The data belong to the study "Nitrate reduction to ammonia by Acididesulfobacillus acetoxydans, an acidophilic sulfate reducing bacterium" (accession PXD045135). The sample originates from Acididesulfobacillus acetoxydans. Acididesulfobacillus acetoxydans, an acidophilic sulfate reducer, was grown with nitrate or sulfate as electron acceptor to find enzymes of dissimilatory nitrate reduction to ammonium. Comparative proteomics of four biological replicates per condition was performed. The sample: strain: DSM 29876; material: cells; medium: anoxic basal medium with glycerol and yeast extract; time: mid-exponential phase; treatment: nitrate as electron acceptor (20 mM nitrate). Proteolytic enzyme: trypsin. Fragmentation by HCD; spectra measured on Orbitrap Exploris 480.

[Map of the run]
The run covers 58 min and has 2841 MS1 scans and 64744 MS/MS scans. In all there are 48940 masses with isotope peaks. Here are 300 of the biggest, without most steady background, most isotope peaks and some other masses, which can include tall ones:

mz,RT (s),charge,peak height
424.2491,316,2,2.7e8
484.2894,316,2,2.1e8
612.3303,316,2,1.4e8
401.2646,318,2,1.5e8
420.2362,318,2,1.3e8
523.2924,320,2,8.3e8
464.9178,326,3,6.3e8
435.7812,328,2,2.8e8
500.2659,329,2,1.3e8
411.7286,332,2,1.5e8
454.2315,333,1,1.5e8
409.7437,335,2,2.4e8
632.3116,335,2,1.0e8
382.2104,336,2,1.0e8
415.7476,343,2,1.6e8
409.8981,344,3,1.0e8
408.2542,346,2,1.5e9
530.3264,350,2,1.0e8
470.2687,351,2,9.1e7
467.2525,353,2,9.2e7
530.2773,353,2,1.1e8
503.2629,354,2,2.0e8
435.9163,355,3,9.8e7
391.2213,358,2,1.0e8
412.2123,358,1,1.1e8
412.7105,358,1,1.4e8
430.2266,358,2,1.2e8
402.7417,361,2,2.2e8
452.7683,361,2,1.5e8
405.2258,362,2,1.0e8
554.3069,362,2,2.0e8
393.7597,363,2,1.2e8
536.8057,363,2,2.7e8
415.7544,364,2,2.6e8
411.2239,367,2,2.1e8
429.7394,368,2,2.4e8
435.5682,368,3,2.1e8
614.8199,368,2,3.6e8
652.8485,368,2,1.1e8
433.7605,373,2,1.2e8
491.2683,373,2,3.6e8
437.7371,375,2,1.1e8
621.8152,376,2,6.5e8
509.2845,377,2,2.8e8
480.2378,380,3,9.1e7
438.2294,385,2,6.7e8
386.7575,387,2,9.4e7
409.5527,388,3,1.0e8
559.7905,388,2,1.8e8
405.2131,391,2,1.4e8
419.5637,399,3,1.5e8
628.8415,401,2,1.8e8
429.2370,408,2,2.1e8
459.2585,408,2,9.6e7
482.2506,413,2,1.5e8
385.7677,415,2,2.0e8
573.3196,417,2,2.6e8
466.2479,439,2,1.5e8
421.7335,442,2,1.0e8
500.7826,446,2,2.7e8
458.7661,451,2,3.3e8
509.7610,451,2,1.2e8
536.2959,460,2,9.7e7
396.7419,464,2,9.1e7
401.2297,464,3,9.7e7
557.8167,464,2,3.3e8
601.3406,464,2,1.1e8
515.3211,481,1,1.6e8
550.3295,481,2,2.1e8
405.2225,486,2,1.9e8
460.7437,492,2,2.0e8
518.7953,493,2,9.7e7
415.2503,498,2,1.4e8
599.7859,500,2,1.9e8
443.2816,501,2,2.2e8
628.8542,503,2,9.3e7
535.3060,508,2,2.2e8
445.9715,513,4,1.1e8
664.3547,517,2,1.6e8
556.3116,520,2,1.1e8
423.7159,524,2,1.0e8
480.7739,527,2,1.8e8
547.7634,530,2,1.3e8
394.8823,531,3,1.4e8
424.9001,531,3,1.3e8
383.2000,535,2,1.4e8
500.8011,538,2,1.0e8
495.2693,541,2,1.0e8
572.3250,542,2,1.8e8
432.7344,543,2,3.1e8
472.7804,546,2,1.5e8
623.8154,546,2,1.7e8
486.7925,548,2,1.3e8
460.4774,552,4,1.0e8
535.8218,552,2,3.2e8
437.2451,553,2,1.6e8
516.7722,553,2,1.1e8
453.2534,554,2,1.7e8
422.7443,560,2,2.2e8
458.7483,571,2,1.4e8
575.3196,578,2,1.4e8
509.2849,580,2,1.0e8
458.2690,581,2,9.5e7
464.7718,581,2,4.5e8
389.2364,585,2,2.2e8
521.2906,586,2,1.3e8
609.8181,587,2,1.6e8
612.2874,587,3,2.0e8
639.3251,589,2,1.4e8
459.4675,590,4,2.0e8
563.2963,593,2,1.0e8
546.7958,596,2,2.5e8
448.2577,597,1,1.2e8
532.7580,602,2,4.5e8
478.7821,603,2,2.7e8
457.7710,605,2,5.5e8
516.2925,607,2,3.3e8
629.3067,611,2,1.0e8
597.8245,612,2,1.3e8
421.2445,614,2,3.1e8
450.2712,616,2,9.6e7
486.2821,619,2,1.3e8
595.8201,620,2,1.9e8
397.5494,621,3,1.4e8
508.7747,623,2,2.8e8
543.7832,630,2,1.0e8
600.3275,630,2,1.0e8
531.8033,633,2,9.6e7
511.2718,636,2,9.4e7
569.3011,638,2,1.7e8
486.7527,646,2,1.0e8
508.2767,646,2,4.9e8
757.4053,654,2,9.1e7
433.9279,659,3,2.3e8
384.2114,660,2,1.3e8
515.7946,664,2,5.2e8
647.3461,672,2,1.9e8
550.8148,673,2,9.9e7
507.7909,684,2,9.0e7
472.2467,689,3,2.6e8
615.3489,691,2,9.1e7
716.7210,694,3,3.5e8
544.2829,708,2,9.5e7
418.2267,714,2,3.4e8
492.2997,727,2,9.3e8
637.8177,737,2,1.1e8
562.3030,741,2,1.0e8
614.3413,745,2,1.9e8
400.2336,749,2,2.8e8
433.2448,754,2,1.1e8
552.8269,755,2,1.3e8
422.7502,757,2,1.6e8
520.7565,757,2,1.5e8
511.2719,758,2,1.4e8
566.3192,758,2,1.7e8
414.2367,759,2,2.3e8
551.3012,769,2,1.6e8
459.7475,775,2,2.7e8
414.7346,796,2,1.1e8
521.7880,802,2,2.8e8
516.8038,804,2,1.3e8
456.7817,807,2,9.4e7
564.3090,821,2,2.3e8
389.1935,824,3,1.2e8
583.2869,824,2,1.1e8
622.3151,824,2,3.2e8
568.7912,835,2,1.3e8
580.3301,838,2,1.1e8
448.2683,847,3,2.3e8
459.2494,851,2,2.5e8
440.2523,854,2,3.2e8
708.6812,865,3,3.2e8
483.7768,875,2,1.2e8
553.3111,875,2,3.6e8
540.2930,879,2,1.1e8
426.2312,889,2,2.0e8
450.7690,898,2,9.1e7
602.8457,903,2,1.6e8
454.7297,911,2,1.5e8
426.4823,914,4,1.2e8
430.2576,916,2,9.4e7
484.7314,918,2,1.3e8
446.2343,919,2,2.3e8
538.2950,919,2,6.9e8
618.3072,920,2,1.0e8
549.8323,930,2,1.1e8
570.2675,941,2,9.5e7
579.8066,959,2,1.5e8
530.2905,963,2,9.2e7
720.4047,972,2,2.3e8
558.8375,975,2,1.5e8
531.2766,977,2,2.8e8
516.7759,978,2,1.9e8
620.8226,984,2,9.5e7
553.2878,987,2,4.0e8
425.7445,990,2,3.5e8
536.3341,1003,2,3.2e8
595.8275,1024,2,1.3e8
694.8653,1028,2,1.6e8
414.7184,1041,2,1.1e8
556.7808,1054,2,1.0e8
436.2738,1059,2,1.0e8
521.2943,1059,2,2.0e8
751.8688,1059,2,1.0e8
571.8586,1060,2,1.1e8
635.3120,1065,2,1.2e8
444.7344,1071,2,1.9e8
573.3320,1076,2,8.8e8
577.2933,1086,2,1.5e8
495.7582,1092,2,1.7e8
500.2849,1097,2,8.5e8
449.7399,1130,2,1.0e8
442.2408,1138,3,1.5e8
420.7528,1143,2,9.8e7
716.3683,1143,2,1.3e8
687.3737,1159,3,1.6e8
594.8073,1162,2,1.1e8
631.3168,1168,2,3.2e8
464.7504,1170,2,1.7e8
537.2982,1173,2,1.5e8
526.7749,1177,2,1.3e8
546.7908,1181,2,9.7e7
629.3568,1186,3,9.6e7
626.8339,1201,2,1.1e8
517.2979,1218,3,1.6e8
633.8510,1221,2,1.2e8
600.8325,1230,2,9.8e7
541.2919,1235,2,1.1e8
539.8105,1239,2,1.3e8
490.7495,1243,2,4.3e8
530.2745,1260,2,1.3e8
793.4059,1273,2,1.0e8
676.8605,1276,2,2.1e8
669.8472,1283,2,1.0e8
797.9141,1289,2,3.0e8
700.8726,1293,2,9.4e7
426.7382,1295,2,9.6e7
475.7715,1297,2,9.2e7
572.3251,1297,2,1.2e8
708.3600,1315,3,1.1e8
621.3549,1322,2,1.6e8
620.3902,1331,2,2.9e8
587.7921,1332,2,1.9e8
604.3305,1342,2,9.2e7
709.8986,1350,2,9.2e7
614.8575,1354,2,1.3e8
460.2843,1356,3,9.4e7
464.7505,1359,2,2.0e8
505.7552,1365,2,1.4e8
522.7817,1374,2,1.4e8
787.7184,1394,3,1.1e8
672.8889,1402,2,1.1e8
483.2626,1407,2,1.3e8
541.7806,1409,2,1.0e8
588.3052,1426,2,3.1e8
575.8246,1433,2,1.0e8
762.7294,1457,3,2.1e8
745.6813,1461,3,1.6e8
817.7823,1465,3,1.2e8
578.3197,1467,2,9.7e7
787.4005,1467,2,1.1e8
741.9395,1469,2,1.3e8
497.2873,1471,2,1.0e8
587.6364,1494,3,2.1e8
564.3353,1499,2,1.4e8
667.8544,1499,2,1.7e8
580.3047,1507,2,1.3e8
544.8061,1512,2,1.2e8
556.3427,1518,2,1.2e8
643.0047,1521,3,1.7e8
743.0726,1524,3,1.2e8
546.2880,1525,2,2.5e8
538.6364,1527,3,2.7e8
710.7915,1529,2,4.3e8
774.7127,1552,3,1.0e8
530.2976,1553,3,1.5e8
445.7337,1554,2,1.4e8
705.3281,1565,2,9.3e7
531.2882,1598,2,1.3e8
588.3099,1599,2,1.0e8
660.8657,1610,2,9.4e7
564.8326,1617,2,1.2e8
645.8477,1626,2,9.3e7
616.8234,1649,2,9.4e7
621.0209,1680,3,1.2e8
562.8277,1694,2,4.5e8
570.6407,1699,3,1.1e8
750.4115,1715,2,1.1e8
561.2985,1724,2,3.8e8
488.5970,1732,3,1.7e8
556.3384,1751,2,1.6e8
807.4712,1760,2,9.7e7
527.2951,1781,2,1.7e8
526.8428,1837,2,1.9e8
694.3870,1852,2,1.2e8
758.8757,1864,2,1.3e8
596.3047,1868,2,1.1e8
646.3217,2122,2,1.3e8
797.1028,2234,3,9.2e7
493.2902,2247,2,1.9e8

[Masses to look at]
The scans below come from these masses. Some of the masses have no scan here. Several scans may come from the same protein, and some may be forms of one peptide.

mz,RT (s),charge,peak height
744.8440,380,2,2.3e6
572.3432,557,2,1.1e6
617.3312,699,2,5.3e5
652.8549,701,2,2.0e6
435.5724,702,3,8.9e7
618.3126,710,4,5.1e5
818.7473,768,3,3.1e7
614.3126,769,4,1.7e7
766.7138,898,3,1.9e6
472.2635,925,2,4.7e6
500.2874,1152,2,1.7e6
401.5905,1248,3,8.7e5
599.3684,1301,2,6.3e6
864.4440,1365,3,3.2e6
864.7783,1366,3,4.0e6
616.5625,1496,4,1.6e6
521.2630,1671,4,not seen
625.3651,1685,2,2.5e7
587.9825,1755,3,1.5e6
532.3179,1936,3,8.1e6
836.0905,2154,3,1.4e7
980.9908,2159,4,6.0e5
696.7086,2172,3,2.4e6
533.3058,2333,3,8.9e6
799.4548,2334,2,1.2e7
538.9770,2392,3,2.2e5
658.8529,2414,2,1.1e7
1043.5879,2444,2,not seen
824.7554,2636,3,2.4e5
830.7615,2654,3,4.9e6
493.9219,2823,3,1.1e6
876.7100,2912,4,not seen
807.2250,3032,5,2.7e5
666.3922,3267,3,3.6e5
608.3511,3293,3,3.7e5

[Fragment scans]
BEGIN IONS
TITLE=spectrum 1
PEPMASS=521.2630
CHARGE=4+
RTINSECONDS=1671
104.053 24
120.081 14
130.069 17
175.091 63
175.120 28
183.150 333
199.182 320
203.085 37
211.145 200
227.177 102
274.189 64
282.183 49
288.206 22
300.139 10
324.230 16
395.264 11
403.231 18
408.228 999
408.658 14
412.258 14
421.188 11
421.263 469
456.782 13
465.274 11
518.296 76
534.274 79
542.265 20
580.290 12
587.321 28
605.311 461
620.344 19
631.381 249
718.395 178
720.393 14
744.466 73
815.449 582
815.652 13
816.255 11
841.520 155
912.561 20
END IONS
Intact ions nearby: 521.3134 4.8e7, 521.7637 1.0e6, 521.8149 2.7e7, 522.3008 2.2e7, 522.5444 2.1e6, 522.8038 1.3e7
Fragment assignments: {"175.120": "y1", "815.449": "y7", "408.228": "y7 2+", "518.296": "b5", "104.053": "imm M", "120.081": "imm F"}
Rank 1: AYALVDNMAGGGFDANLARR
Certainty: 45%
Likely also present: LIPLAMEVR/2 at m/z 521.31, with b2 227.177, y2 274.189, b3 324.230, y3 403.231, y4 534.274, y5 605.311, y6 718.395

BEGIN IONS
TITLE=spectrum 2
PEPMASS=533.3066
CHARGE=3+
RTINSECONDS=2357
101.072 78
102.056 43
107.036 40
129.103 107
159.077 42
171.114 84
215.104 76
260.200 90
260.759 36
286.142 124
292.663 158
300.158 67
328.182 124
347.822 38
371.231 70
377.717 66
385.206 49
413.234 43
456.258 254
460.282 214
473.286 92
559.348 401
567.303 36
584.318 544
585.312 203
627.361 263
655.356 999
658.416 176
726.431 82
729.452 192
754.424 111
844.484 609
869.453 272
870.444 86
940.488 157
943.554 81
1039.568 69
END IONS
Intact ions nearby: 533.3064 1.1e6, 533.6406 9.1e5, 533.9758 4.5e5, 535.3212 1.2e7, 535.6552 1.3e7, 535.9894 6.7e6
Fragment assignments: {"260.200": "y2", "460.282": "y4", "559.348": "y5", "658.416": "y6", "729.452": "y7", "844.484": "y8", "943.554": "y9", "456.258": "b4", "584.318": "b5", "292.663": "b5 2+", "655.356": "b6", "328.182": "b6 2+", "754.424": "b7", "377.717": "b7 2+", "869.453": "b8", "940.488": "b9", "1039.568": "b10", "129.103": "y1-H2O", "371.231": "y3-H2O", "627.361": "a6", "726.431": "a7", "171.114": "GI internal", "215.104": "VD internal", "286.142": "AVD internal", "300.158": "GIE internal", "101.072": "imm Q", "102.056": "imm E"}
Rank 1: RGIEQAVDAVVAELK
Certainty: 99%

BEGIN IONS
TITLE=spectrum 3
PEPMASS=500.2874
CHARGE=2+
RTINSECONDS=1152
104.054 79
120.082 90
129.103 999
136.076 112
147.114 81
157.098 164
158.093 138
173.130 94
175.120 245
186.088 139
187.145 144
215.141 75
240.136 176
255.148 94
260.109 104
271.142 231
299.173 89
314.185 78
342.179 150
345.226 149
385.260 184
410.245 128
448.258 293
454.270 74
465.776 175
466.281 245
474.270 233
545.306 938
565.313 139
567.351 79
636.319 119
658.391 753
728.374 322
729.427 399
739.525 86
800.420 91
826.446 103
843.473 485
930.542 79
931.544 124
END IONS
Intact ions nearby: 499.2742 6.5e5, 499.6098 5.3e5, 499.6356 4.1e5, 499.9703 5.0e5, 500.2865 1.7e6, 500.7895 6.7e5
Fragment assignments: {"175.120": "y1", "345.226": "y3", "474.270": "y4", "545.306": "y5", "658.391": "y6", "729.427": "y7", "843.473": "y8", "157.098": "b2", "271.142": "b3", "342.179": "b4", "158.093": "y1-NH3", "826.446": "y8-NH3", "129.103": "a2", "314.185": "a4", "186.088": "NA internal", "299.173": "NAL internal"}
Rank 1: GVNALAEAVR
Certainty: 99%

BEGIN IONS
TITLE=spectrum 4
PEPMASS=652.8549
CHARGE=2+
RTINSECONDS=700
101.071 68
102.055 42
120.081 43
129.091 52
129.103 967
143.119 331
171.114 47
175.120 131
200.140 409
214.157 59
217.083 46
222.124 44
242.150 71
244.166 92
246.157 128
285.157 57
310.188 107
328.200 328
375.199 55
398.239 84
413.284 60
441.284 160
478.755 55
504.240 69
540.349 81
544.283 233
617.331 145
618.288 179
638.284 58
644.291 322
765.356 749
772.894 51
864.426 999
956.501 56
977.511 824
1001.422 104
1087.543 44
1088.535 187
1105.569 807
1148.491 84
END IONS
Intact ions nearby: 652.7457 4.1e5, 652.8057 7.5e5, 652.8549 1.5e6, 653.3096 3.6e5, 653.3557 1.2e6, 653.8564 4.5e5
Fragment assignments: {"175.120": "y1", "246.157": "y2", "375.199": "y3", "504.240": "y4", "618.288": "y5", "765.356": "y6", "864.426": "y7", "977.511": "y8", "1105.569": "y9", "617.331": "y10 2+", "200.140": "b2", "328.200": "b3", "441.284": "b4", "540.349": "b5", "1088.535": "y9-NH3", "544.283": "y9-H2O 2+", "310.188": "b3-H2O", "214.157": "QI-CO internal", "242.150": "QI internal", "101.071": "imm Q", "102.055": "imm E", "120.081": "imm F"}
Rank 1: AKQIVFNEEAR
Certainty: 99%

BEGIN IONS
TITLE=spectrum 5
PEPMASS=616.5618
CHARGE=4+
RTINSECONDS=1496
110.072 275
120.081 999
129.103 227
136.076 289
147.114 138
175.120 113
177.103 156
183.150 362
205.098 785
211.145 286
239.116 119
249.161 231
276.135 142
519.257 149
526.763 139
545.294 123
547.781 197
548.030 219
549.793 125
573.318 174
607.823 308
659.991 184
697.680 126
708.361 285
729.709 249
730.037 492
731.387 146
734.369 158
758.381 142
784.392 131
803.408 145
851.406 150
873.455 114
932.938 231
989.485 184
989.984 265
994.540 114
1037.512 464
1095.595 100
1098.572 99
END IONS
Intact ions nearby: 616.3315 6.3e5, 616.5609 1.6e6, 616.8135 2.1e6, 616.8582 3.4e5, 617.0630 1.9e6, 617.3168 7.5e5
Fragment assignments: {"147.114": "y1", "803.408": "y6", "1037.512": "y8", "519.257": "y8 2+", "758.381": "y12 2+", "851.406": "y14 2+", "932.938": "y15 2+", "989.485": "y16 2+", "659.991": "y16 3+", "697.680": "y17 3+", "730.037": "y18 3+", "547.781": "y18 4+", "205.098": "b2", "276.135": "b3", "129.103": "y1-H2O", "177.103": "a2", "183.150": "PL-CO internal", "211.145": "PL internal", "110.072": "imm H", "120.081": "imm F", "136.076": "imm Y", "548.030": "y18 4+ isotope", "989.984": "y16 2+ isotope"}
Rank 1: FGAPLLYDAHNQVPHYQYTTK
Certainty: 99%

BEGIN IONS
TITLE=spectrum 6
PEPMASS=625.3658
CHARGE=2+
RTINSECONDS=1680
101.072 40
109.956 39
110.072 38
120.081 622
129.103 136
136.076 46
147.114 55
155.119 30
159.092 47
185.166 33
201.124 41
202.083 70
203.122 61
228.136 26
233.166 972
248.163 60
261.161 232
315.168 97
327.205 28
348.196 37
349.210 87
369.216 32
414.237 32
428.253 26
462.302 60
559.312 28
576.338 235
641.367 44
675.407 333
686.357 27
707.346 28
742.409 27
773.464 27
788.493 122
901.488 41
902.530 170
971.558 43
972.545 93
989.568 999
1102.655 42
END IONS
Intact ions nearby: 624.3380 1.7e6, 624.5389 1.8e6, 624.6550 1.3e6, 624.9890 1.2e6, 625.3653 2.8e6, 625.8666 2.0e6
Fragment assignments: {"147.114": "y1", "248.163": "y2", "349.210": "y3", "576.338": "y5", "675.407": "y6", "788.493": "y7", "902.530": "y8", "989.568": "y9", "1102.655": "y10", "261.161": "b2", "348.196": "b3", "129.103": "y1-H2O", "559.312": "y5-NH3", "971.558": "y9-H2O", "972.545": "y9-NH3", "233.166": "a2", "201.124": "IS internal", "202.083": "SN internal", "228.136": "NL internal", "315.168": "ISN internal", "327.205": "NLV internal", "414.237": "SNLV internal", "428.253": "ISNL internal", "120.081": "imm F"}
Rank 1: FISNLVNLTTK
Certainty: 99%

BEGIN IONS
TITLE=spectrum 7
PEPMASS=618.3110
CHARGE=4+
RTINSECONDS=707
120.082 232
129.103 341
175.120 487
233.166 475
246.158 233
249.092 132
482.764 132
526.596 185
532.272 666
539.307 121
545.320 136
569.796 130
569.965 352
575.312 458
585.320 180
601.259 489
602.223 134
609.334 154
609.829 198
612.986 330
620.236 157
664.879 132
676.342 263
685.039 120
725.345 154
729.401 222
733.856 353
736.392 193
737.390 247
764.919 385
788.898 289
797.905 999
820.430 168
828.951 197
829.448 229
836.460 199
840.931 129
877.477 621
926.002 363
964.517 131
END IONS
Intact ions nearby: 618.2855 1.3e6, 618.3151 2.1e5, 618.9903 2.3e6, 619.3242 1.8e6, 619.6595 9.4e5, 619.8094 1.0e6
Fragment assignments: {"175.120": "y1", "545.320": "y5", "664.879": "y12 2+", "729.401": "y13 2+", "764.919": "y14 2+", "828.951": "y15 2+", "877.477": "y16 2+", "585.320": "y16 3+", "926.002": "y17 2+", "249.092": "b2", "620.236": "b6", "820.430": "y15-NH3 2+", "602.223": "b6-H2O", "829.448": "y15 2+ isotope"}
Rank 1: M(ox)TDAGQPPQAEATRQDVLGANKR
Certainty: 90%

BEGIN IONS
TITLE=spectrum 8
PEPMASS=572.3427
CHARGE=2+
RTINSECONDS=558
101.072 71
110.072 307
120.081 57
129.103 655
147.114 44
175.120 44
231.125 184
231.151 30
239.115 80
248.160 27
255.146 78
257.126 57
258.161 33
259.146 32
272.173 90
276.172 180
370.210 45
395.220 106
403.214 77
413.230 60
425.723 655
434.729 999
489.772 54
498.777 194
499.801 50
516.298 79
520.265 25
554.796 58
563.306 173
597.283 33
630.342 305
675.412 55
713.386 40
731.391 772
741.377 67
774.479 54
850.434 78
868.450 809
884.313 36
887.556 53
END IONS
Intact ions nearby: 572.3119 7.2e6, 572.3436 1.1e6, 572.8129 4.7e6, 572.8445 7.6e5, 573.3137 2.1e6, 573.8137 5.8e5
Fragment assignments: {"147.114": "y1", "248.160": "y2", "675.412": "y6", "774.479": "y7", "887.556": "y8", "257.126": "b3", "370.210": "b4", "129.103": "y1-H2O", "499.801": "y9-NH3 2+", "239.115": "b3-H2O", "101.072": "a2"}
Rank 1: GAQLVKEVATK
Certainty: 80%

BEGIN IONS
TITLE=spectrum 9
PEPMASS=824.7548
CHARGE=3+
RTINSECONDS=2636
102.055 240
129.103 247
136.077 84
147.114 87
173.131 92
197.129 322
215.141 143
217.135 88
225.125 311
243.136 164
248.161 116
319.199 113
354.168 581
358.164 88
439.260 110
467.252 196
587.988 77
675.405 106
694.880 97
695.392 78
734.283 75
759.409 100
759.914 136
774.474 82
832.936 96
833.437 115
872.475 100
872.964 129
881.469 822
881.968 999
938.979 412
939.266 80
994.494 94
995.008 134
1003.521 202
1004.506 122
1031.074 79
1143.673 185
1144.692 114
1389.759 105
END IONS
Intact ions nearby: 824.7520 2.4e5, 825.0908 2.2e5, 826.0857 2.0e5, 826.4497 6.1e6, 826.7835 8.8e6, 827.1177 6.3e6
Fragment assignments: {"147.114": "y1", "248.161": "y2", "319.199": "y3", "675.405": "y6", "774.474": "y7", "1143.673": "y11", "694.880": "y13 2+", "759.409": "y14 2+", "832.936": "y15 2+", "881.469": "y16 2+", "938.979": "y17 2+", "225.125": "b2", "354.168": "b3", "467.252": "b4", "129.103": "y1-H2O", "872.964": "y16-NH3 2+", "994.494": "y18-H2O 2+", "197.129": "a2", "439.260": "a4", "215.141": "IE-CO internal", "243.136": "IE internal", "358.164": "LED internal", "102.055": "imm E", "759.914": "y14 2+ isotope", "833.437": "y15 2+ isotope", "881.968": "y16 2+ isotope"}
Rank 1: (pyro)-EIELEDPFENMGAQLVKEVATK
Certainty: 40%

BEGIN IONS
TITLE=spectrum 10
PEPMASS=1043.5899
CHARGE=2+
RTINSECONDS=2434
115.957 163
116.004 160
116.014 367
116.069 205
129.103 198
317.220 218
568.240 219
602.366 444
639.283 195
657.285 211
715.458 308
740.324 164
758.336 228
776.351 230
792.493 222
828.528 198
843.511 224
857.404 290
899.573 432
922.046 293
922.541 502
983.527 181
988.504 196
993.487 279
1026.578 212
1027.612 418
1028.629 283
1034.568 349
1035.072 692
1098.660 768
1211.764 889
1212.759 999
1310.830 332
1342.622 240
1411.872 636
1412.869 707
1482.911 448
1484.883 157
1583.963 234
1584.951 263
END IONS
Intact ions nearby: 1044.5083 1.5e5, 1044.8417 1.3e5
Fragment assignments: {"317.220": "y3", "602.366": "y5", "715.458": "y6", "828.528": "y7", "899.573": "y8", "1098.660": "y10", "1211.764": "y11", "1310.830": "y12", "1411.872": "y13", "1482.911": "y14", "1583.963": "y15", "792.493": "y15 2+", "922.046": "y18 2+", "776.351": "b9", "988.504": "b11", "129.103": "y1-H2O", "657.285": "b8-H2O", "758.336": "b9-H2O", "857.404": "b10-H2O", "1034.568": "p-H2O 2+", "1035.072": "p-NH3 2+", "922.541": "y18 2+ isotope", "1212.759": "y11 isotope", "1412.869": "y13 isotope"}
Rank 1: AGDGTTTATVLAQAIIREGLK
Certainty: 99%

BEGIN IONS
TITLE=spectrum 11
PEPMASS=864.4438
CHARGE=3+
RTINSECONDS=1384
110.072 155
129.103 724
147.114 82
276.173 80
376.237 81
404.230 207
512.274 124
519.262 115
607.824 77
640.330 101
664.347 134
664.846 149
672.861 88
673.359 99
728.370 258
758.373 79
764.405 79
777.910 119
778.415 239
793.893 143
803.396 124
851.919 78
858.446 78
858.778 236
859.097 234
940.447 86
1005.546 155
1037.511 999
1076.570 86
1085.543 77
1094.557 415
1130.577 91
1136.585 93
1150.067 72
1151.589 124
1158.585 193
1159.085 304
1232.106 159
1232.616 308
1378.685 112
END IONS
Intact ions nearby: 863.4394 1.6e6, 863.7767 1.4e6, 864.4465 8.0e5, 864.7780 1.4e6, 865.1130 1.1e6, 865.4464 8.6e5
Relative to scan 5, the neutral mass is about 128.09 Da heavier. The peaks in common include that scan's y1, y6, y8, y8 2+ and y12 2+. Shifted by that mass: scan 5's b3 to 404.230 (b4 here).
Fragment assignments: {"147.114": "y1", "512.274": "y4", "640.330": "y5", "803.396": "y6", "940.447": "y7", "1037.511": "y8", "519.262": "y8 2+", "1136.585": "y9", "1378.685": "y11", "758.373": "y12 2+", "793.893": "y13 2+", "1094.557": "y18 2+", "1158.585": "y20 2+", "1232.106": "y21 2+", "276.173": "b2", "404.230": "b4", "1005.546": "b9", "1076.570": "b10", "664.347": "b12 2+", "728.370": "b13 2+", "777.910": "b14 2+", "129.103": "y1-H2O", "1085.543": "y18-H2O 2+", "1150.067": "y20-NH3 2+", "376.237": "a4", "858.446": "p-H2O 3+", "858.778": "p-NH3 3+", "673.359": "PLLYDA internal", "110.072": "imm H", "664.846": "b12 2+ isotope", "1159.085": "y20 2+ isotope", "1232.616": "y21 2+ isotope"}
Rank 1: KFGAPLLYDAHNQVPHYQYTTK
Certainty: 99%

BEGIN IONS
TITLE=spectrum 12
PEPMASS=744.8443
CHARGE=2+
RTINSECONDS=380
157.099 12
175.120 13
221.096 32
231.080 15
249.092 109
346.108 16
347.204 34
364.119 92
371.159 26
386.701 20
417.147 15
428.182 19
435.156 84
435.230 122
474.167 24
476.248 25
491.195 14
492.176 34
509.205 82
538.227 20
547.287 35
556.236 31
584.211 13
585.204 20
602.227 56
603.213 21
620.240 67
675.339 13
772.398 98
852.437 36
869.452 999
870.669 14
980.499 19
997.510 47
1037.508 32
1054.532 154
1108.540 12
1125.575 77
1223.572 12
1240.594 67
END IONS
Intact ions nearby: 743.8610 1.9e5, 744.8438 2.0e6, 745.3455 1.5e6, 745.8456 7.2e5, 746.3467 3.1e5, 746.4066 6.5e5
Compared with scan 7, this peptide measures about 981.54 Da lighter. The peaks in common include scan 7's b2, b6 and y1. Moved by the same mass, divided by the ion's charge: scan 7's y16 2+ to 386.701 (y7 2+ here), y17 2+ to 435.230 (y8 2+ here).
Fragment assignments: {"175.120": "y1", "347.204": "y3", "476.248": "y4", "547.287": "y5", "675.339": "y6", "772.398": "y7", "386.701": "y7 2+", "869.452": "y8", "435.230": "y8 2+", "997.510": "y9", "1054.532": "y10", "1125.575": "y11", "1240.594": "y12", "249.092": "b2", "364.119": "b3", "435.156": "b4", "492.176": "b5", "620.240": "b6", "1037.508": "y10-NH3", "1108.540": "y11-NH3", "1223.572": "y12-NH3", "231.080": "b2-H2O", "346.108": "b3-H2O", "371.159": "b4-CH4SO", "417.147": "b4-H2O", "428.182": "b5-CH4SO", "474.167": "b5-H2O", "556.236": "b6-CH4SO", "602.227": "b6-H2O", "603.213": "b6-NH3", "221.096": "a2"}
Rank 1: M(ox)TDAGQPPQAEATR
Certainty: 99%

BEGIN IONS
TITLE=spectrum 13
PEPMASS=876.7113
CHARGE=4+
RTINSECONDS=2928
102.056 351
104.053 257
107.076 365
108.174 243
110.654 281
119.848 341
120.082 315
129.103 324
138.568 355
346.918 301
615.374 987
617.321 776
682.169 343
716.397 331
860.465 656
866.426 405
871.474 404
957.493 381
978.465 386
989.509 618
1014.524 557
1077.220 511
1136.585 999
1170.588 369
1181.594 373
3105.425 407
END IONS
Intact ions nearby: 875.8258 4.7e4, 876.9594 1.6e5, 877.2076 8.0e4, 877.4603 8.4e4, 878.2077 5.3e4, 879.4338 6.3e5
Fragment assignments: {"615.374": "y6", "860.465": "y8", "989.509": "y9", "1136.585": "y10", "617.321": "y11 2+", "716.397": "b7", "957.493": "b18 2+", "129.103": "y1-H2O", "102.056": "imm E", "104.053": "imm M", "120.082": "imm F"}
Rank 1: FGSPLITNDGVTIAREIELEDPFENMGAQLVK
Certainty: 60%

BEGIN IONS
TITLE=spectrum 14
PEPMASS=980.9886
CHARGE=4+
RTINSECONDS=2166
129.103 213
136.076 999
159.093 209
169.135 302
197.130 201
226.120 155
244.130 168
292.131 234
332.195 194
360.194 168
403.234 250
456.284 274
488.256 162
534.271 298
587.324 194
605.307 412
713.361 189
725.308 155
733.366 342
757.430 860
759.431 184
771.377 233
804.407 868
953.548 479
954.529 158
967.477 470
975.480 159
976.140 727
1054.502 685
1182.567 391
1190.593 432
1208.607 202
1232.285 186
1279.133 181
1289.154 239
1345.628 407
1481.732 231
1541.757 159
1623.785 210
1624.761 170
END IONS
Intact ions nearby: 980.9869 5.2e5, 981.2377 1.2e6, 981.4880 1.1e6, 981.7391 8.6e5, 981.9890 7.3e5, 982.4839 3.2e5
Fragment assignments: {"332.195": "y3", "403.234": "y4", "534.271": "y5", "605.307": "y6", "733.366": "y7", "804.407": "y8", "967.477": "y9", "1054.502": "y10", "1182.567": "y11", "1345.628": "y12", "1541.757": "y14", "771.377": "y14 2+", "244.130": "b2", "456.284": "b4", "587.324": "b5", "757.430": "b7", "953.548": "b9", "1481.732": "b13", "1190.593": "b21 2+", "129.103": "y1-H2O", "226.120": "b2-H2O", "169.135": "PV-CO internal", "197.130": "PV internal", "292.131": "YQ internal", "360.194": "PVY internal", "488.256": "QPVY internal", "136.076": "imm Y", "159.093": "imm W"}
Rank 1: DKIVMGLPVYSYDWGSNKPTQPVYQSYAQAMANAK
Certainty: 99%

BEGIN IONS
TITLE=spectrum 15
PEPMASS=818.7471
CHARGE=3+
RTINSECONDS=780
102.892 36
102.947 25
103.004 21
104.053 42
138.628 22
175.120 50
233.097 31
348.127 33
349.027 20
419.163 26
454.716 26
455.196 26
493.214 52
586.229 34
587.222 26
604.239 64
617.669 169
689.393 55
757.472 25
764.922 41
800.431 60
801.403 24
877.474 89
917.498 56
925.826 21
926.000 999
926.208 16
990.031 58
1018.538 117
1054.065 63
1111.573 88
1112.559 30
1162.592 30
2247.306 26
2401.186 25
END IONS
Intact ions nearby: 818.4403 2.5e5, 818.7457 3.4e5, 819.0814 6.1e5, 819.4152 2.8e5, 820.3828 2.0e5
Relative to scan 7, this peptide measures about 16.00 Da lighter. Recurring here: that scan's y1, y14 2+, y16 2+ and y17 2+. Shifted by that mass: scan 7's b2 to 233.097, b6 to 604.239.
Fragment assignments: {"175.120": "y1", "757.472": "y7", "764.922": "y14 2+", "877.474": "y16 2+", "926.000": "y17 2+", "990.031": "y18 2+", "1018.538": "y19 2+", "1054.065": "y20 2+", "1111.573": "y21 2+", "233.097": "b2", "348.127": "b3", "419.163": "b4", "604.239": "b6", "586.229": "b6-H2O", "587.222": "b6-NH3", "104.053": "imm M"}
Rank 1: MTDAGQPPQAEATRQDVLGANKR
Certainty: 90%

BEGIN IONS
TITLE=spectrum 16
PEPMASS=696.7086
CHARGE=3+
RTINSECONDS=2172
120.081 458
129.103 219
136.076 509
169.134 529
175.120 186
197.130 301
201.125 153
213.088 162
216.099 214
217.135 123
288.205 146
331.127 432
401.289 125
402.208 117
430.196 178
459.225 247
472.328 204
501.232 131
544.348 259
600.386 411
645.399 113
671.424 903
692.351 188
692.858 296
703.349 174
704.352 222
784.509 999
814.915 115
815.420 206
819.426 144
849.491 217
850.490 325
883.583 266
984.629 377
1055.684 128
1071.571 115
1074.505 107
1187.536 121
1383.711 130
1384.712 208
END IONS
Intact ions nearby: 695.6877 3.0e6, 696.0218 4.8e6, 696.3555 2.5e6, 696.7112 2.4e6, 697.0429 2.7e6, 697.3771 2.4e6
Fragment assignments: {"175.120": "y1", "288.205": "y2", "401.289": "y3", "472.328": "y4", "600.386": "y5", "671.424": "y6", "784.509": "y7", "883.583": "y8", "984.629": "y9", "216.099": "b2", "331.127": "b3", "430.196": "b4", "501.232": "b5", "201.125": "TV internal"}
Rank 1: TNDVAGDGTTTATVLAQAIIR
Certainty: 99%

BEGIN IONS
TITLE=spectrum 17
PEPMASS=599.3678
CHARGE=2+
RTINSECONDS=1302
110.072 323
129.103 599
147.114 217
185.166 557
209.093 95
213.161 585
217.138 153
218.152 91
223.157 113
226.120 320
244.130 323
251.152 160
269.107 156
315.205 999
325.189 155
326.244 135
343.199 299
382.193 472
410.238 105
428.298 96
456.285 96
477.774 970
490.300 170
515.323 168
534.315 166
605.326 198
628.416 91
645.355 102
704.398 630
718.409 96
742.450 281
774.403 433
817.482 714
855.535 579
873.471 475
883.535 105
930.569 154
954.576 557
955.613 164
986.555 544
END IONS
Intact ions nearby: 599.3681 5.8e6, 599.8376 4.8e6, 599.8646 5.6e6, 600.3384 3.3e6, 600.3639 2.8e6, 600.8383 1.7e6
Fragment assignments: {"147.114": "y1", "218.152": "y2", "315.205": "y3", "515.323": "y5", "742.450": "y7", "855.535": "y8", "244.130": "b2", "343.199": "b3", "456.285": "b4", "883.535": "b8", "129.103": "y1-H2O", "226.120": "b2-H2O", "325.189": "b3-H2O"}
Rank 1: DKVLNISIPAK
Certainty: 99%
Likely also present: MIHLVDTTLR/2 at m/z 599.84, with b3 382.193, y4 490.300, y5 605.326, y6 704.398, y7 817.482

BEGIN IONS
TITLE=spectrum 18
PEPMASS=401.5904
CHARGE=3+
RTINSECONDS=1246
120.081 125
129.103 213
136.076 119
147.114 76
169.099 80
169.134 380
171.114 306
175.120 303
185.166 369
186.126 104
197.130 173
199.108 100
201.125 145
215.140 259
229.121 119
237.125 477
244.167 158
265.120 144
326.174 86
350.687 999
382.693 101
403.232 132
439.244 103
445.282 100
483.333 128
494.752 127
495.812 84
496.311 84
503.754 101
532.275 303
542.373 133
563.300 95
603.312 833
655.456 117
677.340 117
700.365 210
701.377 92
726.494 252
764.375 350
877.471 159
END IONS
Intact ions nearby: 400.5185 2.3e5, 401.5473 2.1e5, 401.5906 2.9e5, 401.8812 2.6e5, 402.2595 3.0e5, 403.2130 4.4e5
Fragment assignments: {"147.114": "y1", "244.167": "y2", "542.373": "y5", "655.456": "y6", "726.494": "y7", "445.282": "y8 2+", "495.812": "y9 2+", "129.103": "y1-H2O", "185.166": "a2", "136.076": "imm Y", "496.311": "y9 2+ isotope"}
Rank 1: VITYALGKIPK
Certainty: 99%

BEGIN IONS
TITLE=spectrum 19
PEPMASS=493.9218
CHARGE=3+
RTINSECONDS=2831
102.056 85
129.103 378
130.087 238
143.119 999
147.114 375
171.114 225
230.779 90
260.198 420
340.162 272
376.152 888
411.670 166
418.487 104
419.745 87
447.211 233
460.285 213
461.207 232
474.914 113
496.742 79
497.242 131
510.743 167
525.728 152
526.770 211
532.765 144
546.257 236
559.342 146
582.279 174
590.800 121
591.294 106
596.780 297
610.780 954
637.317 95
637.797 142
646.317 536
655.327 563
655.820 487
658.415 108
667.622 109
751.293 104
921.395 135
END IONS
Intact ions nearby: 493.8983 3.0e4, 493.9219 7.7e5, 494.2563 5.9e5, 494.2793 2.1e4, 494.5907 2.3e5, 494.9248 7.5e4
Relative to scan 2, the neutral mass is about 118.15 Da lighter. Shared peaks include scan 2's y2, y4, y5 and y6. Moved by the same mass: scan 2's b8 to 751.293 (b7 here), b10 to 921.395 (b9 here).
Fragment assignments: {"147.114": "y1", "260.198": "y2", "460.285": "y4", "559.342": "y5", "658.415": "y6", "526.770": "y10 2+", "590.800": "y11 2+", "655.327": "y12 2+", "474.914": "y13 3+", "171.114": "b2", "751.293": "b7", "921.395": "b9", "129.103": "y1-H2O", "130.087": "y1-NH3", "582.279": "y11-NH3 2+", "646.317": "y12-H2O 2+", "143.119": "a2", "102.056": "imm E"}
Rank 1: GIEQAVDAVVAELK with a calcium ion in place of two protons (+37.947 Da); the site is not settled
Certainty: 90%

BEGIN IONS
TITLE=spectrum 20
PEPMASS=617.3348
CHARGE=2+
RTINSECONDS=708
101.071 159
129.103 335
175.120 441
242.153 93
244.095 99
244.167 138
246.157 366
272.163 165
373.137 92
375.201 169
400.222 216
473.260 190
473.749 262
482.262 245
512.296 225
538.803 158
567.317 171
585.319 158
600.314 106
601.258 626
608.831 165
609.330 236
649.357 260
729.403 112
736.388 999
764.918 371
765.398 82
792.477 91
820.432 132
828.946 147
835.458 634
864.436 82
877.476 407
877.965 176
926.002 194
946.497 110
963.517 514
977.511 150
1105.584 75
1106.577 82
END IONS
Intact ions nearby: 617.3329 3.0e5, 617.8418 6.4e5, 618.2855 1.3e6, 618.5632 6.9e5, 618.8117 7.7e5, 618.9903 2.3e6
Against scan 4, this peptide measures about 71.04 Da lighter. Shared peaks include scan 4's y1, y2, y3 and y8.
Fragment assignments: {"175.120": "y1", "246.157": "y2", "375.201": "y3", "977.511": "y8", "601.258": "y5-NH3", "373.137": "NEE internal", "101.071": "imm Q"}
Rank 1: KQIVFNEEAR
Certainty: 99%

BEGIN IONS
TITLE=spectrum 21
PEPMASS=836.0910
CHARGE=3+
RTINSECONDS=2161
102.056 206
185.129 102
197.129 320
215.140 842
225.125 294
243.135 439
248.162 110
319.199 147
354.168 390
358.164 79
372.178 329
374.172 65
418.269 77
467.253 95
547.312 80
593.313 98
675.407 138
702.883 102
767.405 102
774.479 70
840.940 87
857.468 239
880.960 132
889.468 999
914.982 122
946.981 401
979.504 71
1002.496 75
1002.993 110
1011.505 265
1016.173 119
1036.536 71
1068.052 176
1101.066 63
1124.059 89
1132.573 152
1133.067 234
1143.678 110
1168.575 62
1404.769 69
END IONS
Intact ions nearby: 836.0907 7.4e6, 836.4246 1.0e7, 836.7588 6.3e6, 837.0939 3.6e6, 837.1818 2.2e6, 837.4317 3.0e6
Fragment assignments: {"248.162": "y2", "319.199": "y3", "418.269": "y4", "547.312": "y5", "675.407": "y6", "774.479": "y7", "1143.678": "y11", "1404.769": "y13", "702.883": "y13 2+", "767.405": "y14 2+", "840.940": "y15 2+", "889.468": "y16 2+", "946.981": "y17 2+", "1011.505": "y18 2+", "1068.052": "y19 2+", "1132.573": "y20 2+", "243.135": "b2", "372.178": "b3", "857.468": "y16-CH4SO 2+", "880.960": "y16-NH3 2+", "914.982": "y17-CH4SO 2+", "979.504": "y18-CH4SO 2+", "1002.496": "y18-H2O 2+", "1002.993": "y18-NH3 2+", "1124.059": "y20-NH3 2+", "225.125": "b2-H2O", "354.168": "b3-H2O", "467.253": "b4-H2O", "102.056": "a1", "215.140": "a2", "358.164": "LED internal", "374.172": "PFE internal", "1133.067": "y20 2+ isotope"}
Rank 1: EIELEDPFENM(ox)GAQLVKEVATK
Certainty: 99%

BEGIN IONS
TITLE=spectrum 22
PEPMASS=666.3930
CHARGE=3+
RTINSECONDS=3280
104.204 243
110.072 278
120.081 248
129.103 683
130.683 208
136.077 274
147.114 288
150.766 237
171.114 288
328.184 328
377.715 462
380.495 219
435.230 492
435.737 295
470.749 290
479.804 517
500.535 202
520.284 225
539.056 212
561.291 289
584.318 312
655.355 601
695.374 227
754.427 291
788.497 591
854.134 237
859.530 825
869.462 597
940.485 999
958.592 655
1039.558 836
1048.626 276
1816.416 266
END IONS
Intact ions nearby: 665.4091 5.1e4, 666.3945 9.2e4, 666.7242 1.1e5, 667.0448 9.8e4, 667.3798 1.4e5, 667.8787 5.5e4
Relative to scan 2, the neutral mass is about 399.26 Da heavier. Shared peaks include scan 2's b5, b6, b6 2+, b7, b7 2+, b8, b9 and b10. Moved by the same mass: that scan's y4 to 859.530 (y8 here), y5 to 958.592 (y9 here).
Fragment assignments: {"147.114": "y1", "788.497": "y7", "859.530": "y8", "958.592": "y9", "479.804": "y9 2+", "584.318": "b5", "655.355": "b6", "328.184": "b6 2+", "754.427": "b7", "377.715": "b7 2+", "869.462": "b8", "435.230": "b8 2+", "940.485": "b9", "470.749": "b9 2+", "1039.558": "b10", "520.284": "b10 2+", "129.103": "y1-H2O", "171.114": "GI internal"}
Rank 1: RGIEQAVDAVVAELKAISK
Certainty: 99%

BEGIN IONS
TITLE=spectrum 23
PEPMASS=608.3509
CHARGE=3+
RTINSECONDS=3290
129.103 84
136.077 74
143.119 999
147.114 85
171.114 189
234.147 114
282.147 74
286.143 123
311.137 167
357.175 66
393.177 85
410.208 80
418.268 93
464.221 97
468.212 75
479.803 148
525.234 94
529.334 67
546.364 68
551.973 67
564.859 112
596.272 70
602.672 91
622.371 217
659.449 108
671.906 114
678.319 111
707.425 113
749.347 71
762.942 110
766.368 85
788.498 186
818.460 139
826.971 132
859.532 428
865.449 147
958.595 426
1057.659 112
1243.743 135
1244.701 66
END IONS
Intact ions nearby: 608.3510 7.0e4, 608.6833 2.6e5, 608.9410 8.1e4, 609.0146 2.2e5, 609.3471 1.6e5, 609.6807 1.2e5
Relative to scan 22, this peptide measures about 174.13 Da lighter. Shared peaks include scan 22's y1, y7, y8, y9 and y9 2+. Shifted by that mass: that scan's b10 to 865.449 (b9 here).
Fragment assignments: {"147.114": "y1", "234.147": "y2", "418.268": "y4", "546.364": "y5", "659.449": "y6", "788.498": "y7", "859.532": "y8", "958.595": "y9", "479.803": "y9 2+", "1057.659": "y10", "529.334": "y10 2+", "564.859": "y11 2+", "1243.743": "y12", "622.371": "y12 2+", "671.906": "y13 2+", "707.425": "y14 2+", "826.971": "y16 2+", "171.114": "b2", "282.147": "b3", "410.208": "b4", "865.449": "b9", "129.103": "y1-H2O", "762.942": "y15-NH3 2+", "818.460": "y16-NH3 2+", "393.177": "b4-NH3", "464.221": "b5-NH3", "678.319": "b7-NH3", "749.347": "b8-NH3", "143.119": "a2", "602.672": "p-NH3 3+", "286.143": "AVD internal", "311.137": "E(-h2o)QA internal"}
Rank 1: GIE(-h2o)QAVDAVVAELKAISK
Certainty: 90%

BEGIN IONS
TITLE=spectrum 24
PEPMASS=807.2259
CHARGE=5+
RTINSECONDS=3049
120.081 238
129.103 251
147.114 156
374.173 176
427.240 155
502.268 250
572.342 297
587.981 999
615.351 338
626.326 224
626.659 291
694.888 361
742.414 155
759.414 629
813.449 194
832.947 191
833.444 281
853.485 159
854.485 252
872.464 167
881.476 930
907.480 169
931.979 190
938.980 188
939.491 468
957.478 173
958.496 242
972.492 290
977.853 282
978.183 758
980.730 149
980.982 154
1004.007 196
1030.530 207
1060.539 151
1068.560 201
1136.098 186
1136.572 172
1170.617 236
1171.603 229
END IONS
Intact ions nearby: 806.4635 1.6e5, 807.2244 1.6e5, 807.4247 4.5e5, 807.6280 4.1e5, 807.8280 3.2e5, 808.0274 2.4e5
Fragment assignments: {"147.114": "y1", "572.342": "y11 2+", "694.888": "y13 2+", "759.414": "y14 2+", "832.947": "y15 2+", "881.476": "y16 2+", "587.981": "y16 3+", "938.980": "y17 2+", "626.326": "y17 3+", "977.853": "y26 3+", "502.268": "b5", "615.351": "b6", "1136.098": "b21 2+", "129.103": "y1-H2O", "872.464": "y16-H2O 2+", "374.173": "PFE internal", "120.081": "imm F", "626.659": "y17 3+ isotope", "833.444": "y15 2+ isotope", "978.183": "y26 3+ isotope"}
Rank 1: FGSPLITNDGVTIAREIELEDPFENMGAQLVKEVATK
Certainty: 90%

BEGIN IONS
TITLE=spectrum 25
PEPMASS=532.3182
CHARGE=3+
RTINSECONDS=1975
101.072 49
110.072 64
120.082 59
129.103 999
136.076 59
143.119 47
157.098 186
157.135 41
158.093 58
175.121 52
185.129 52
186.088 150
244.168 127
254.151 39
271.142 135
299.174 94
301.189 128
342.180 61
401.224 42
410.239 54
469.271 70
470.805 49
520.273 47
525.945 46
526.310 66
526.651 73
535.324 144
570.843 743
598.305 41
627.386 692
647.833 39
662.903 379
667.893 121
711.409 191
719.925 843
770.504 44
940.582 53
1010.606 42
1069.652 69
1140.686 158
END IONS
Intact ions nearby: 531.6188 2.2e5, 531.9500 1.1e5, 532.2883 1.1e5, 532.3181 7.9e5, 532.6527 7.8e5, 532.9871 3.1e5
Relative to scan 3, the neutral mass is about 595.37 Da heavier. The peaks in common include scan 3's b2, b3 and b4. Shifted by that mass: that scan's y1 to 770.504 (y7 here), y3 to 940.582 (y9 here), y4 to 1069.652 (y10 here), y5 to 1140.686 (y11 here).
Fragment assignments: {"244.168": "y2", "301.189": "y3", "770.504": "y7", "940.582": "y9", "470.805": "y9 2+", "1069.652": "y10", "535.324": "y10 2+", "1140.686": "y11", "570.843": "y11 2+", "627.386": "y12 2+", "662.903": "y13 2+", "719.925": "y14 2+", "157.098": "b2", "271.142": "b3", "342.180": "b4", "711.409": "y14-NH3 2+", "129.103": "a2", "526.310": "p-H2O 3+", "526.651": "p-NH3 3+", "157.135": "AL-CO internal", "158.093": "NA-CO internal", "185.129": "AL internal", "186.088": "NA internal", "299.174": "NAL internal"}
Rank 1: GVNALAEAVRVTLGPK
Certainty: 99%

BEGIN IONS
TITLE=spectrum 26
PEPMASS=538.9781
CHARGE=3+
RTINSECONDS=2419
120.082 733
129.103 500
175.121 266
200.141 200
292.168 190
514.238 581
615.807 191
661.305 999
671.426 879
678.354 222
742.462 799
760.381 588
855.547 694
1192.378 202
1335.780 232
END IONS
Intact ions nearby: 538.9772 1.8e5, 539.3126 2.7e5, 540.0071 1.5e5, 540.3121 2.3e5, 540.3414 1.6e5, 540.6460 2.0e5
Fragment assignments: {"175.121": "y1", "671.426": "y6", "742.462": "y7", "855.547": "y8", "514.238": "b5", "661.305": "b6", "760.381": "b7", "120.082": "imm F"}
Rank 1: RGDGQFVLAGNIIVR
Certainty: 90%

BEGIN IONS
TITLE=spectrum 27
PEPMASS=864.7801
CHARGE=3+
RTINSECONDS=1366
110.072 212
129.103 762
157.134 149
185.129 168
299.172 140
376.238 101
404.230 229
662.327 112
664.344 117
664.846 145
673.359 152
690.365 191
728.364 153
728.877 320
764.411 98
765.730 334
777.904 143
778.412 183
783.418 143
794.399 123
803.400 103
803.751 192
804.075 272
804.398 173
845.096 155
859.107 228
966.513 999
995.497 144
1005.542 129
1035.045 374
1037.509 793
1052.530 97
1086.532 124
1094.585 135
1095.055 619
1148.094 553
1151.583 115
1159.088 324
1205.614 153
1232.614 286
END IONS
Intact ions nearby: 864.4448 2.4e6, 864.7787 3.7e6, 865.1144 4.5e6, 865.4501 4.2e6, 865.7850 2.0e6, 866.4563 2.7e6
Against scan 11, the neutral mass is about 1.01 Da heavier. Recurring here: scan 11's b4, b9, y6 and y8. Shifted by that mass, divided by the ion's charge: that scan's b12 2+ to 664.846, b13 2+ to 728.877, b14 2+ to 778.412, y13 2+ to 794.399, y18 2+ to 1095.055.
Fragment assignments: {"803.400": "y6", "1037.509": "y8", "794.399": "y13 2+", "1095.055": "y18 2+", "1159.088": "y20 2+", "1232.614": "y21 2+", "404.230": "b4", "1005.542": "b9", "664.846": "b12 2+", "728.877": "b13 2+", "778.412": "b14 2+", "129.103": "y1-H2O", "1086.532": "y18-NH3 2+", "299.172": "b6-NH3 2+", "376.238": "a4", "859.107": "p-NH3 3+", "110.072": "imm H"}
Rank 1: KFGAPLLYDAHN(deam)QVPHYQYTTK
Certainty: 75%
Next best: KFGAPLLYDAHNQ(deam)VPHYQYTTK [10%]

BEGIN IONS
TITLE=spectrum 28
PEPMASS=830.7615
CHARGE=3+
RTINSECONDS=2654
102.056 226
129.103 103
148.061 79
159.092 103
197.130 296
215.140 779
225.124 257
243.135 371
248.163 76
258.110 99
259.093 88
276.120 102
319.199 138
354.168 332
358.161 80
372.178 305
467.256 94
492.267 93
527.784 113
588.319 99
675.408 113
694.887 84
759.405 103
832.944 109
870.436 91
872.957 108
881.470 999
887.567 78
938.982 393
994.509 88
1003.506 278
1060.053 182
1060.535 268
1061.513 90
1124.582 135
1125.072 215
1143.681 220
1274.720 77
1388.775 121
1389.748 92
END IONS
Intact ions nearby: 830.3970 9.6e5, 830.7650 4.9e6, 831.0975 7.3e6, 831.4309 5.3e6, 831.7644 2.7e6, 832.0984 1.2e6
Relative to scan 21, the neutral mass is about 15.99 Da lighter. Shared peaks include scan 21's b2, b3, y2, y3, y6 and y11. Shifted by that mass, divided by the ion's charge: scan 21's y13 to 1388.775, y13 2+ to 694.887, y14 2+ to 759.405, y15 2+ to 832.944, y16 2+ to 881.470.
Fragment assignments: {"248.163": "y2", "319.199": "y3", "675.408": "y6", "887.567": "y8", "1143.681": "y11", "1274.720": "y12", "1388.775": "y13", "694.887": "y13 2+", "759.405": "y14 2+", "832.944": "y15 2+", "881.470": "y16 2+", "938.982": "y17 2+", "1003.506": "y18 2+", "1060.053": "y19 2+", "1124.582": "y20 2+", "243.135": "b2", "372.178": "b3", "129.103": "y1-H2O", "872.957": "y16-NH3 2+", "994.509": "y18-H2O 2+", "225.124": "b2-H2O", "354.168": "b3-H2O", "467.256": "b4-H2O", "102.056": "a1", "215.140": "a2", "358.161": "LED internal"}
Rank 1: EIELEDPFENMGAQLVKEVATK
Certainty: 99%

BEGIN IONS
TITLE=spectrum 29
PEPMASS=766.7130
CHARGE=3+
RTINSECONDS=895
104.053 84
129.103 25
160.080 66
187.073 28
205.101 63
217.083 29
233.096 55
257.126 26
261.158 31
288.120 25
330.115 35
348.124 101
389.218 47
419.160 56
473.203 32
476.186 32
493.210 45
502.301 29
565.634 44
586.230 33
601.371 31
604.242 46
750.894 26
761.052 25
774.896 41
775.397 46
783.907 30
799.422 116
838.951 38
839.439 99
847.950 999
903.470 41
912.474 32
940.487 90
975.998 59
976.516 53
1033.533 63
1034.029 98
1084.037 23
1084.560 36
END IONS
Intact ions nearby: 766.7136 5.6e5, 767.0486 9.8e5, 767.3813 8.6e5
Relative to scan 15, this peptide measures about 156.10 Da lighter. Recurring here: that scan's b2, b3, b4 and b6. Shifted by that mass, divided by the ion's charge: scan 15's y7 to 601.371 (y6 here), y16 2+ to 799.422 (y15 2+ here), y17 2+ to 847.950 (y16 2+ here), y19 2+ to 940.487 (y18 2+ here), y20 2+ to 975.998 (y19 2+ here).
Fragment assignments: {"261.158": "y2", "389.218": "y4", "502.301": "y5", "601.371": "y6", "750.894": "y14 2+", "799.422": "y15 2+", "847.950": "y16 2+", "940.487": "y18 2+", "975.998": "y19 2+", "1033.533": "y20 2+", "1084.037": "y21 2+", "233.096": "b2", "348.124": "b3", "419.160": "b4", "476.186": "b5", "604.242": "b6", "129.103": "y1-H2O", "838.951": "y16-H2O 2+", "839.439": "y16-NH3 2+", "903.470": "y17-NH3 2+", "330.115": "b3-H2O", "586.230": "b6-H2O", "205.101": "a2", "187.073": "DA internal", "217.083": "TD internal", "257.126": "AGQ internal", "288.120": "TDA internal", "104.053": "imm M", "1034.029": "y20 2+ isotope"}
Rank 1: MTDAGQPPQAEATRQDVLGANK
Certainty: 99%

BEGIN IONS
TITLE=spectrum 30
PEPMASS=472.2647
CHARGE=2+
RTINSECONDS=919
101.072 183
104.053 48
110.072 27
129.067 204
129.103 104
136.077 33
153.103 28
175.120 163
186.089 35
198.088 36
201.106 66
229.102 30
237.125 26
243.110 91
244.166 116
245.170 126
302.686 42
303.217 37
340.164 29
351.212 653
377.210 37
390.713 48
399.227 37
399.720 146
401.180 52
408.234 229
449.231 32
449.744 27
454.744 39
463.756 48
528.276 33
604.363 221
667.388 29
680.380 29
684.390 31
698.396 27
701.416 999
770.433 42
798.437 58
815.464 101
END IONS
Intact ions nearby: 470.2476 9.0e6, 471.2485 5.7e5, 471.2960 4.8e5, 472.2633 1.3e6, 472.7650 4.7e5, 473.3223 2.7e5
Fragment assignments: {"175.120": "y1", "303.217": "y2", "604.363": "y5", "302.686": "y5 2+", "701.416": "y6", "351.212": "y6 2+", "815.464": "y7", "408.234": "y7 2+", "129.067": "b2", "243.110": "b3", "340.164": "b4", "684.390": "y6-NH3", "798.437": "y7-NH3", "399.720": "y7-NH3 2+", "101.072": "a2", "186.089": "AN internal", "201.106": "PM-CO internal", "229.102": "PM internal", "104.053": "imm M"}
Rank 1: GANPMGIKR
Certainty: 99%

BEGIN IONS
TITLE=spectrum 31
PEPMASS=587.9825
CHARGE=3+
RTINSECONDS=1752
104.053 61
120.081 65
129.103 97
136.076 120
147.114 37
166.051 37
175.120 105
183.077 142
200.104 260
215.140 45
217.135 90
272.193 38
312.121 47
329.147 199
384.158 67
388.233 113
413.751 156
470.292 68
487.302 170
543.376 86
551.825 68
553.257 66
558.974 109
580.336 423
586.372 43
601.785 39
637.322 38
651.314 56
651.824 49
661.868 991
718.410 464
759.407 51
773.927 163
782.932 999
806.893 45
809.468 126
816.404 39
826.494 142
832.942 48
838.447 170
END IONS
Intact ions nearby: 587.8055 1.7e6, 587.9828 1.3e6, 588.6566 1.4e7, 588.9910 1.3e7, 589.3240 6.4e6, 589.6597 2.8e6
Compared with scan 24, this peptide measures about 2270.17 Da lighter. The peaks in common include that scan's y1, y14 2+ and y15 2+.
Fragment assignments: {"147.114": "y1", "759.407": "y14 2+", "832.942": "y15 2+", "129.103": "y1-H2O", "217.135": "a2", "104.053": "imm M", "120.081": "imm F"}
Rank 1: PFENMGAQLVKEVATK
Certainty: 50%

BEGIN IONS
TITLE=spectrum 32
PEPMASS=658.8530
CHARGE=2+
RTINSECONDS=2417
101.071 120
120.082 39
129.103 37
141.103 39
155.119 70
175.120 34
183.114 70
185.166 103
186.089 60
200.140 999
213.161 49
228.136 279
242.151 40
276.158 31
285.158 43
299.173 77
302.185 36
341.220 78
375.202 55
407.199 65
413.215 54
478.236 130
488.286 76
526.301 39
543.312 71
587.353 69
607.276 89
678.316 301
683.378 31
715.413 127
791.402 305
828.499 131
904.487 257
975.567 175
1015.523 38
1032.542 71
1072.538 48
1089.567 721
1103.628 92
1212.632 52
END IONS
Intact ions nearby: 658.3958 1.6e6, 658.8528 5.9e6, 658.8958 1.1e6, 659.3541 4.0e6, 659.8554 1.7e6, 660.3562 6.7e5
Fragment assignments: {"276.158": "y2", "407.199": "y3", "478.236": "y4", "607.276": "y5", "678.316": "y6", "791.402": "y7", "904.487": "y8", "1032.542": "y9", "1089.567": "y10", "228.136": "b2", "285.158": "b3", "413.215": "b4", "526.301": "b5", "129.103": "y1-H2O", "1015.523": "y9-NH3", "1072.538": "y10-NH3", "200.140": "a2", "186.089": "GQ internal", "242.151": "QL internal", "299.173": "IGQ internal", "101.071": "imm Q"}
Rank 1: NIGQLIAEAMEK
Certainty: 99%

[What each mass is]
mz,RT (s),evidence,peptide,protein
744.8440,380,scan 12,M(ox)TDAGQPPQAEATR,Glycoside hydrolase superfamily (A0A8S0XAI4)
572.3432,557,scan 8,GAQLVKEVATK (uncertain),"groEL, if the peptide is right"
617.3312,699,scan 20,KQIVFNEEAR,groEL
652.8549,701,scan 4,AKQIVFNEEAR,groEL
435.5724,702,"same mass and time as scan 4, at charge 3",AKQIVFNEEAR,groEL
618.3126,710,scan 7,M(ox)TDAGQPPQAEATRQDVLGANKR,Glycoside hydrolase superfamily (A0A8S0XAI4)
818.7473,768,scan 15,MTDAGQPPQAEATRQDVLGANKR,Glycoside hydrolase superfamily (A0A8S0XAI4)
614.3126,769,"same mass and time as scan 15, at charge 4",MTDAGQPPQAEATRQDVLGANKR,Glycoside hydrolase superfamily (A0A8S0XAI4)
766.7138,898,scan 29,MTDAGQPPQAEATRQDVLGANK,Glycoside hydrolase superfamily (A0A8S0XAI4)
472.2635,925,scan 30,GANPMGIKR,groEL
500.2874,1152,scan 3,GVNALAEAVR,groEL
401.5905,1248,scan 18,VITYALGKIPK,Glycoside hydrolase superfamily (A0A8S0XAI4)
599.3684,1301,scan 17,DKVLNISIPAK,Glycoside hydrolase superfamily (A0A8S0XAI4)
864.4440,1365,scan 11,KFGAPLLYDAHNQVPHYQYTTK,Glycoside hydrolase superfamily (A0A8S0XAI4)
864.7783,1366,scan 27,KFGAPLLYDAHN(deam)QVPHYQYTTK (site uncertain),Glycoside hydrolase superfamily (A0A8S0XAI4)
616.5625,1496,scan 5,FGAPLLYDAHNQVPHYQYTTK,Glycoside hydrolase superfamily (A0A8S0XAI4)
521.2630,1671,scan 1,AYALVDNMAGGGFDANLARR (only a guess),"Glycoside hydrolase superfamily (A0A8S0XAI4), if the peptide is right"
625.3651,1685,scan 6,FISNLVNLTTK,Glycoside hydrolase superfamily (A0A8S0XAI4)
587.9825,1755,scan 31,PFENMGAQLVKEVATK (uncertain),"groEL, if the peptide is right"
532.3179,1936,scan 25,GVNALAEAVRVTLGPK,groEL
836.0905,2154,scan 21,EIELEDPFENM(ox)GAQLVKEVATK,groEL
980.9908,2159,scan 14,DKIVMGLPVYSYDWGSNKPTQPVYQSYAQAMANAK,Glycoside hydrolase superfamily (A0A8S0XAI4)
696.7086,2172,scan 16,TNDVAGDGTTTATVLAQAIIR,groEL
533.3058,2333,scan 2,RGIEQAVDAVVAELK,groEL
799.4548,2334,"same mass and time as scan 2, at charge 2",RGIEQAVDAVVAELK,groEL
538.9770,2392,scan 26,RGDGQFVLAGNIIVR,rpmA
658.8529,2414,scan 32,NIGQLIAEAMEK,groEL
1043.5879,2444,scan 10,AGDGTTTATVLAQAIIREGLK,groEL
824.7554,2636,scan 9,(pyro)-EIELEDPFENMGAQLVKEVATK (only a guess),"groEL, if the peptide is right"
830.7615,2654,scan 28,EIELEDPFENMGAQLVKEVATK,groEL
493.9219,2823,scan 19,GIEQAVDAVVAELK with a calcium ion in place of two protons (+37.947 Da) (unlocalised),groEL
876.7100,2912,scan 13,FGSPLITNDGVTIAREIELEDPFENMGAQLVK (uncertain),"groEL, if the peptide is right"
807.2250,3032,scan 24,FGSPLITNDGVTIAREIELEDPFENMGAQLVKEVATK,groEL
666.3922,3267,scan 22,RGIEQAVDAVVAELKAISK,groEL
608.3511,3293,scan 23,GIE(-h2o)QAVDAVVAELKAISK,groEL

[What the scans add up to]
- Scans 2, 3, 4, 10, 16, 19, 20, 21, 22, 23, 24, 25, 28, 30 and 32: 14 peptides of Chaperonin GroEL (groEL, A0A8S0XW11). These scans cover residues 2-12, 18-33, 43-104, 109-135 and 155-166 of its 546 residues. Scans 8, 9, 13 and 31 may belong here too.
- Scans 5, 6, 7, 11, 12, 14, 15, 17, 18, 27 and 29: 9 peptides of Glycoside hydrolase superfamily (DEACI_0510, A0A8S0XAI4). These scans cover residues 36-58, 152-162, 198-208 and 259-326 of its 382 residues. Scan 1 may belong here too.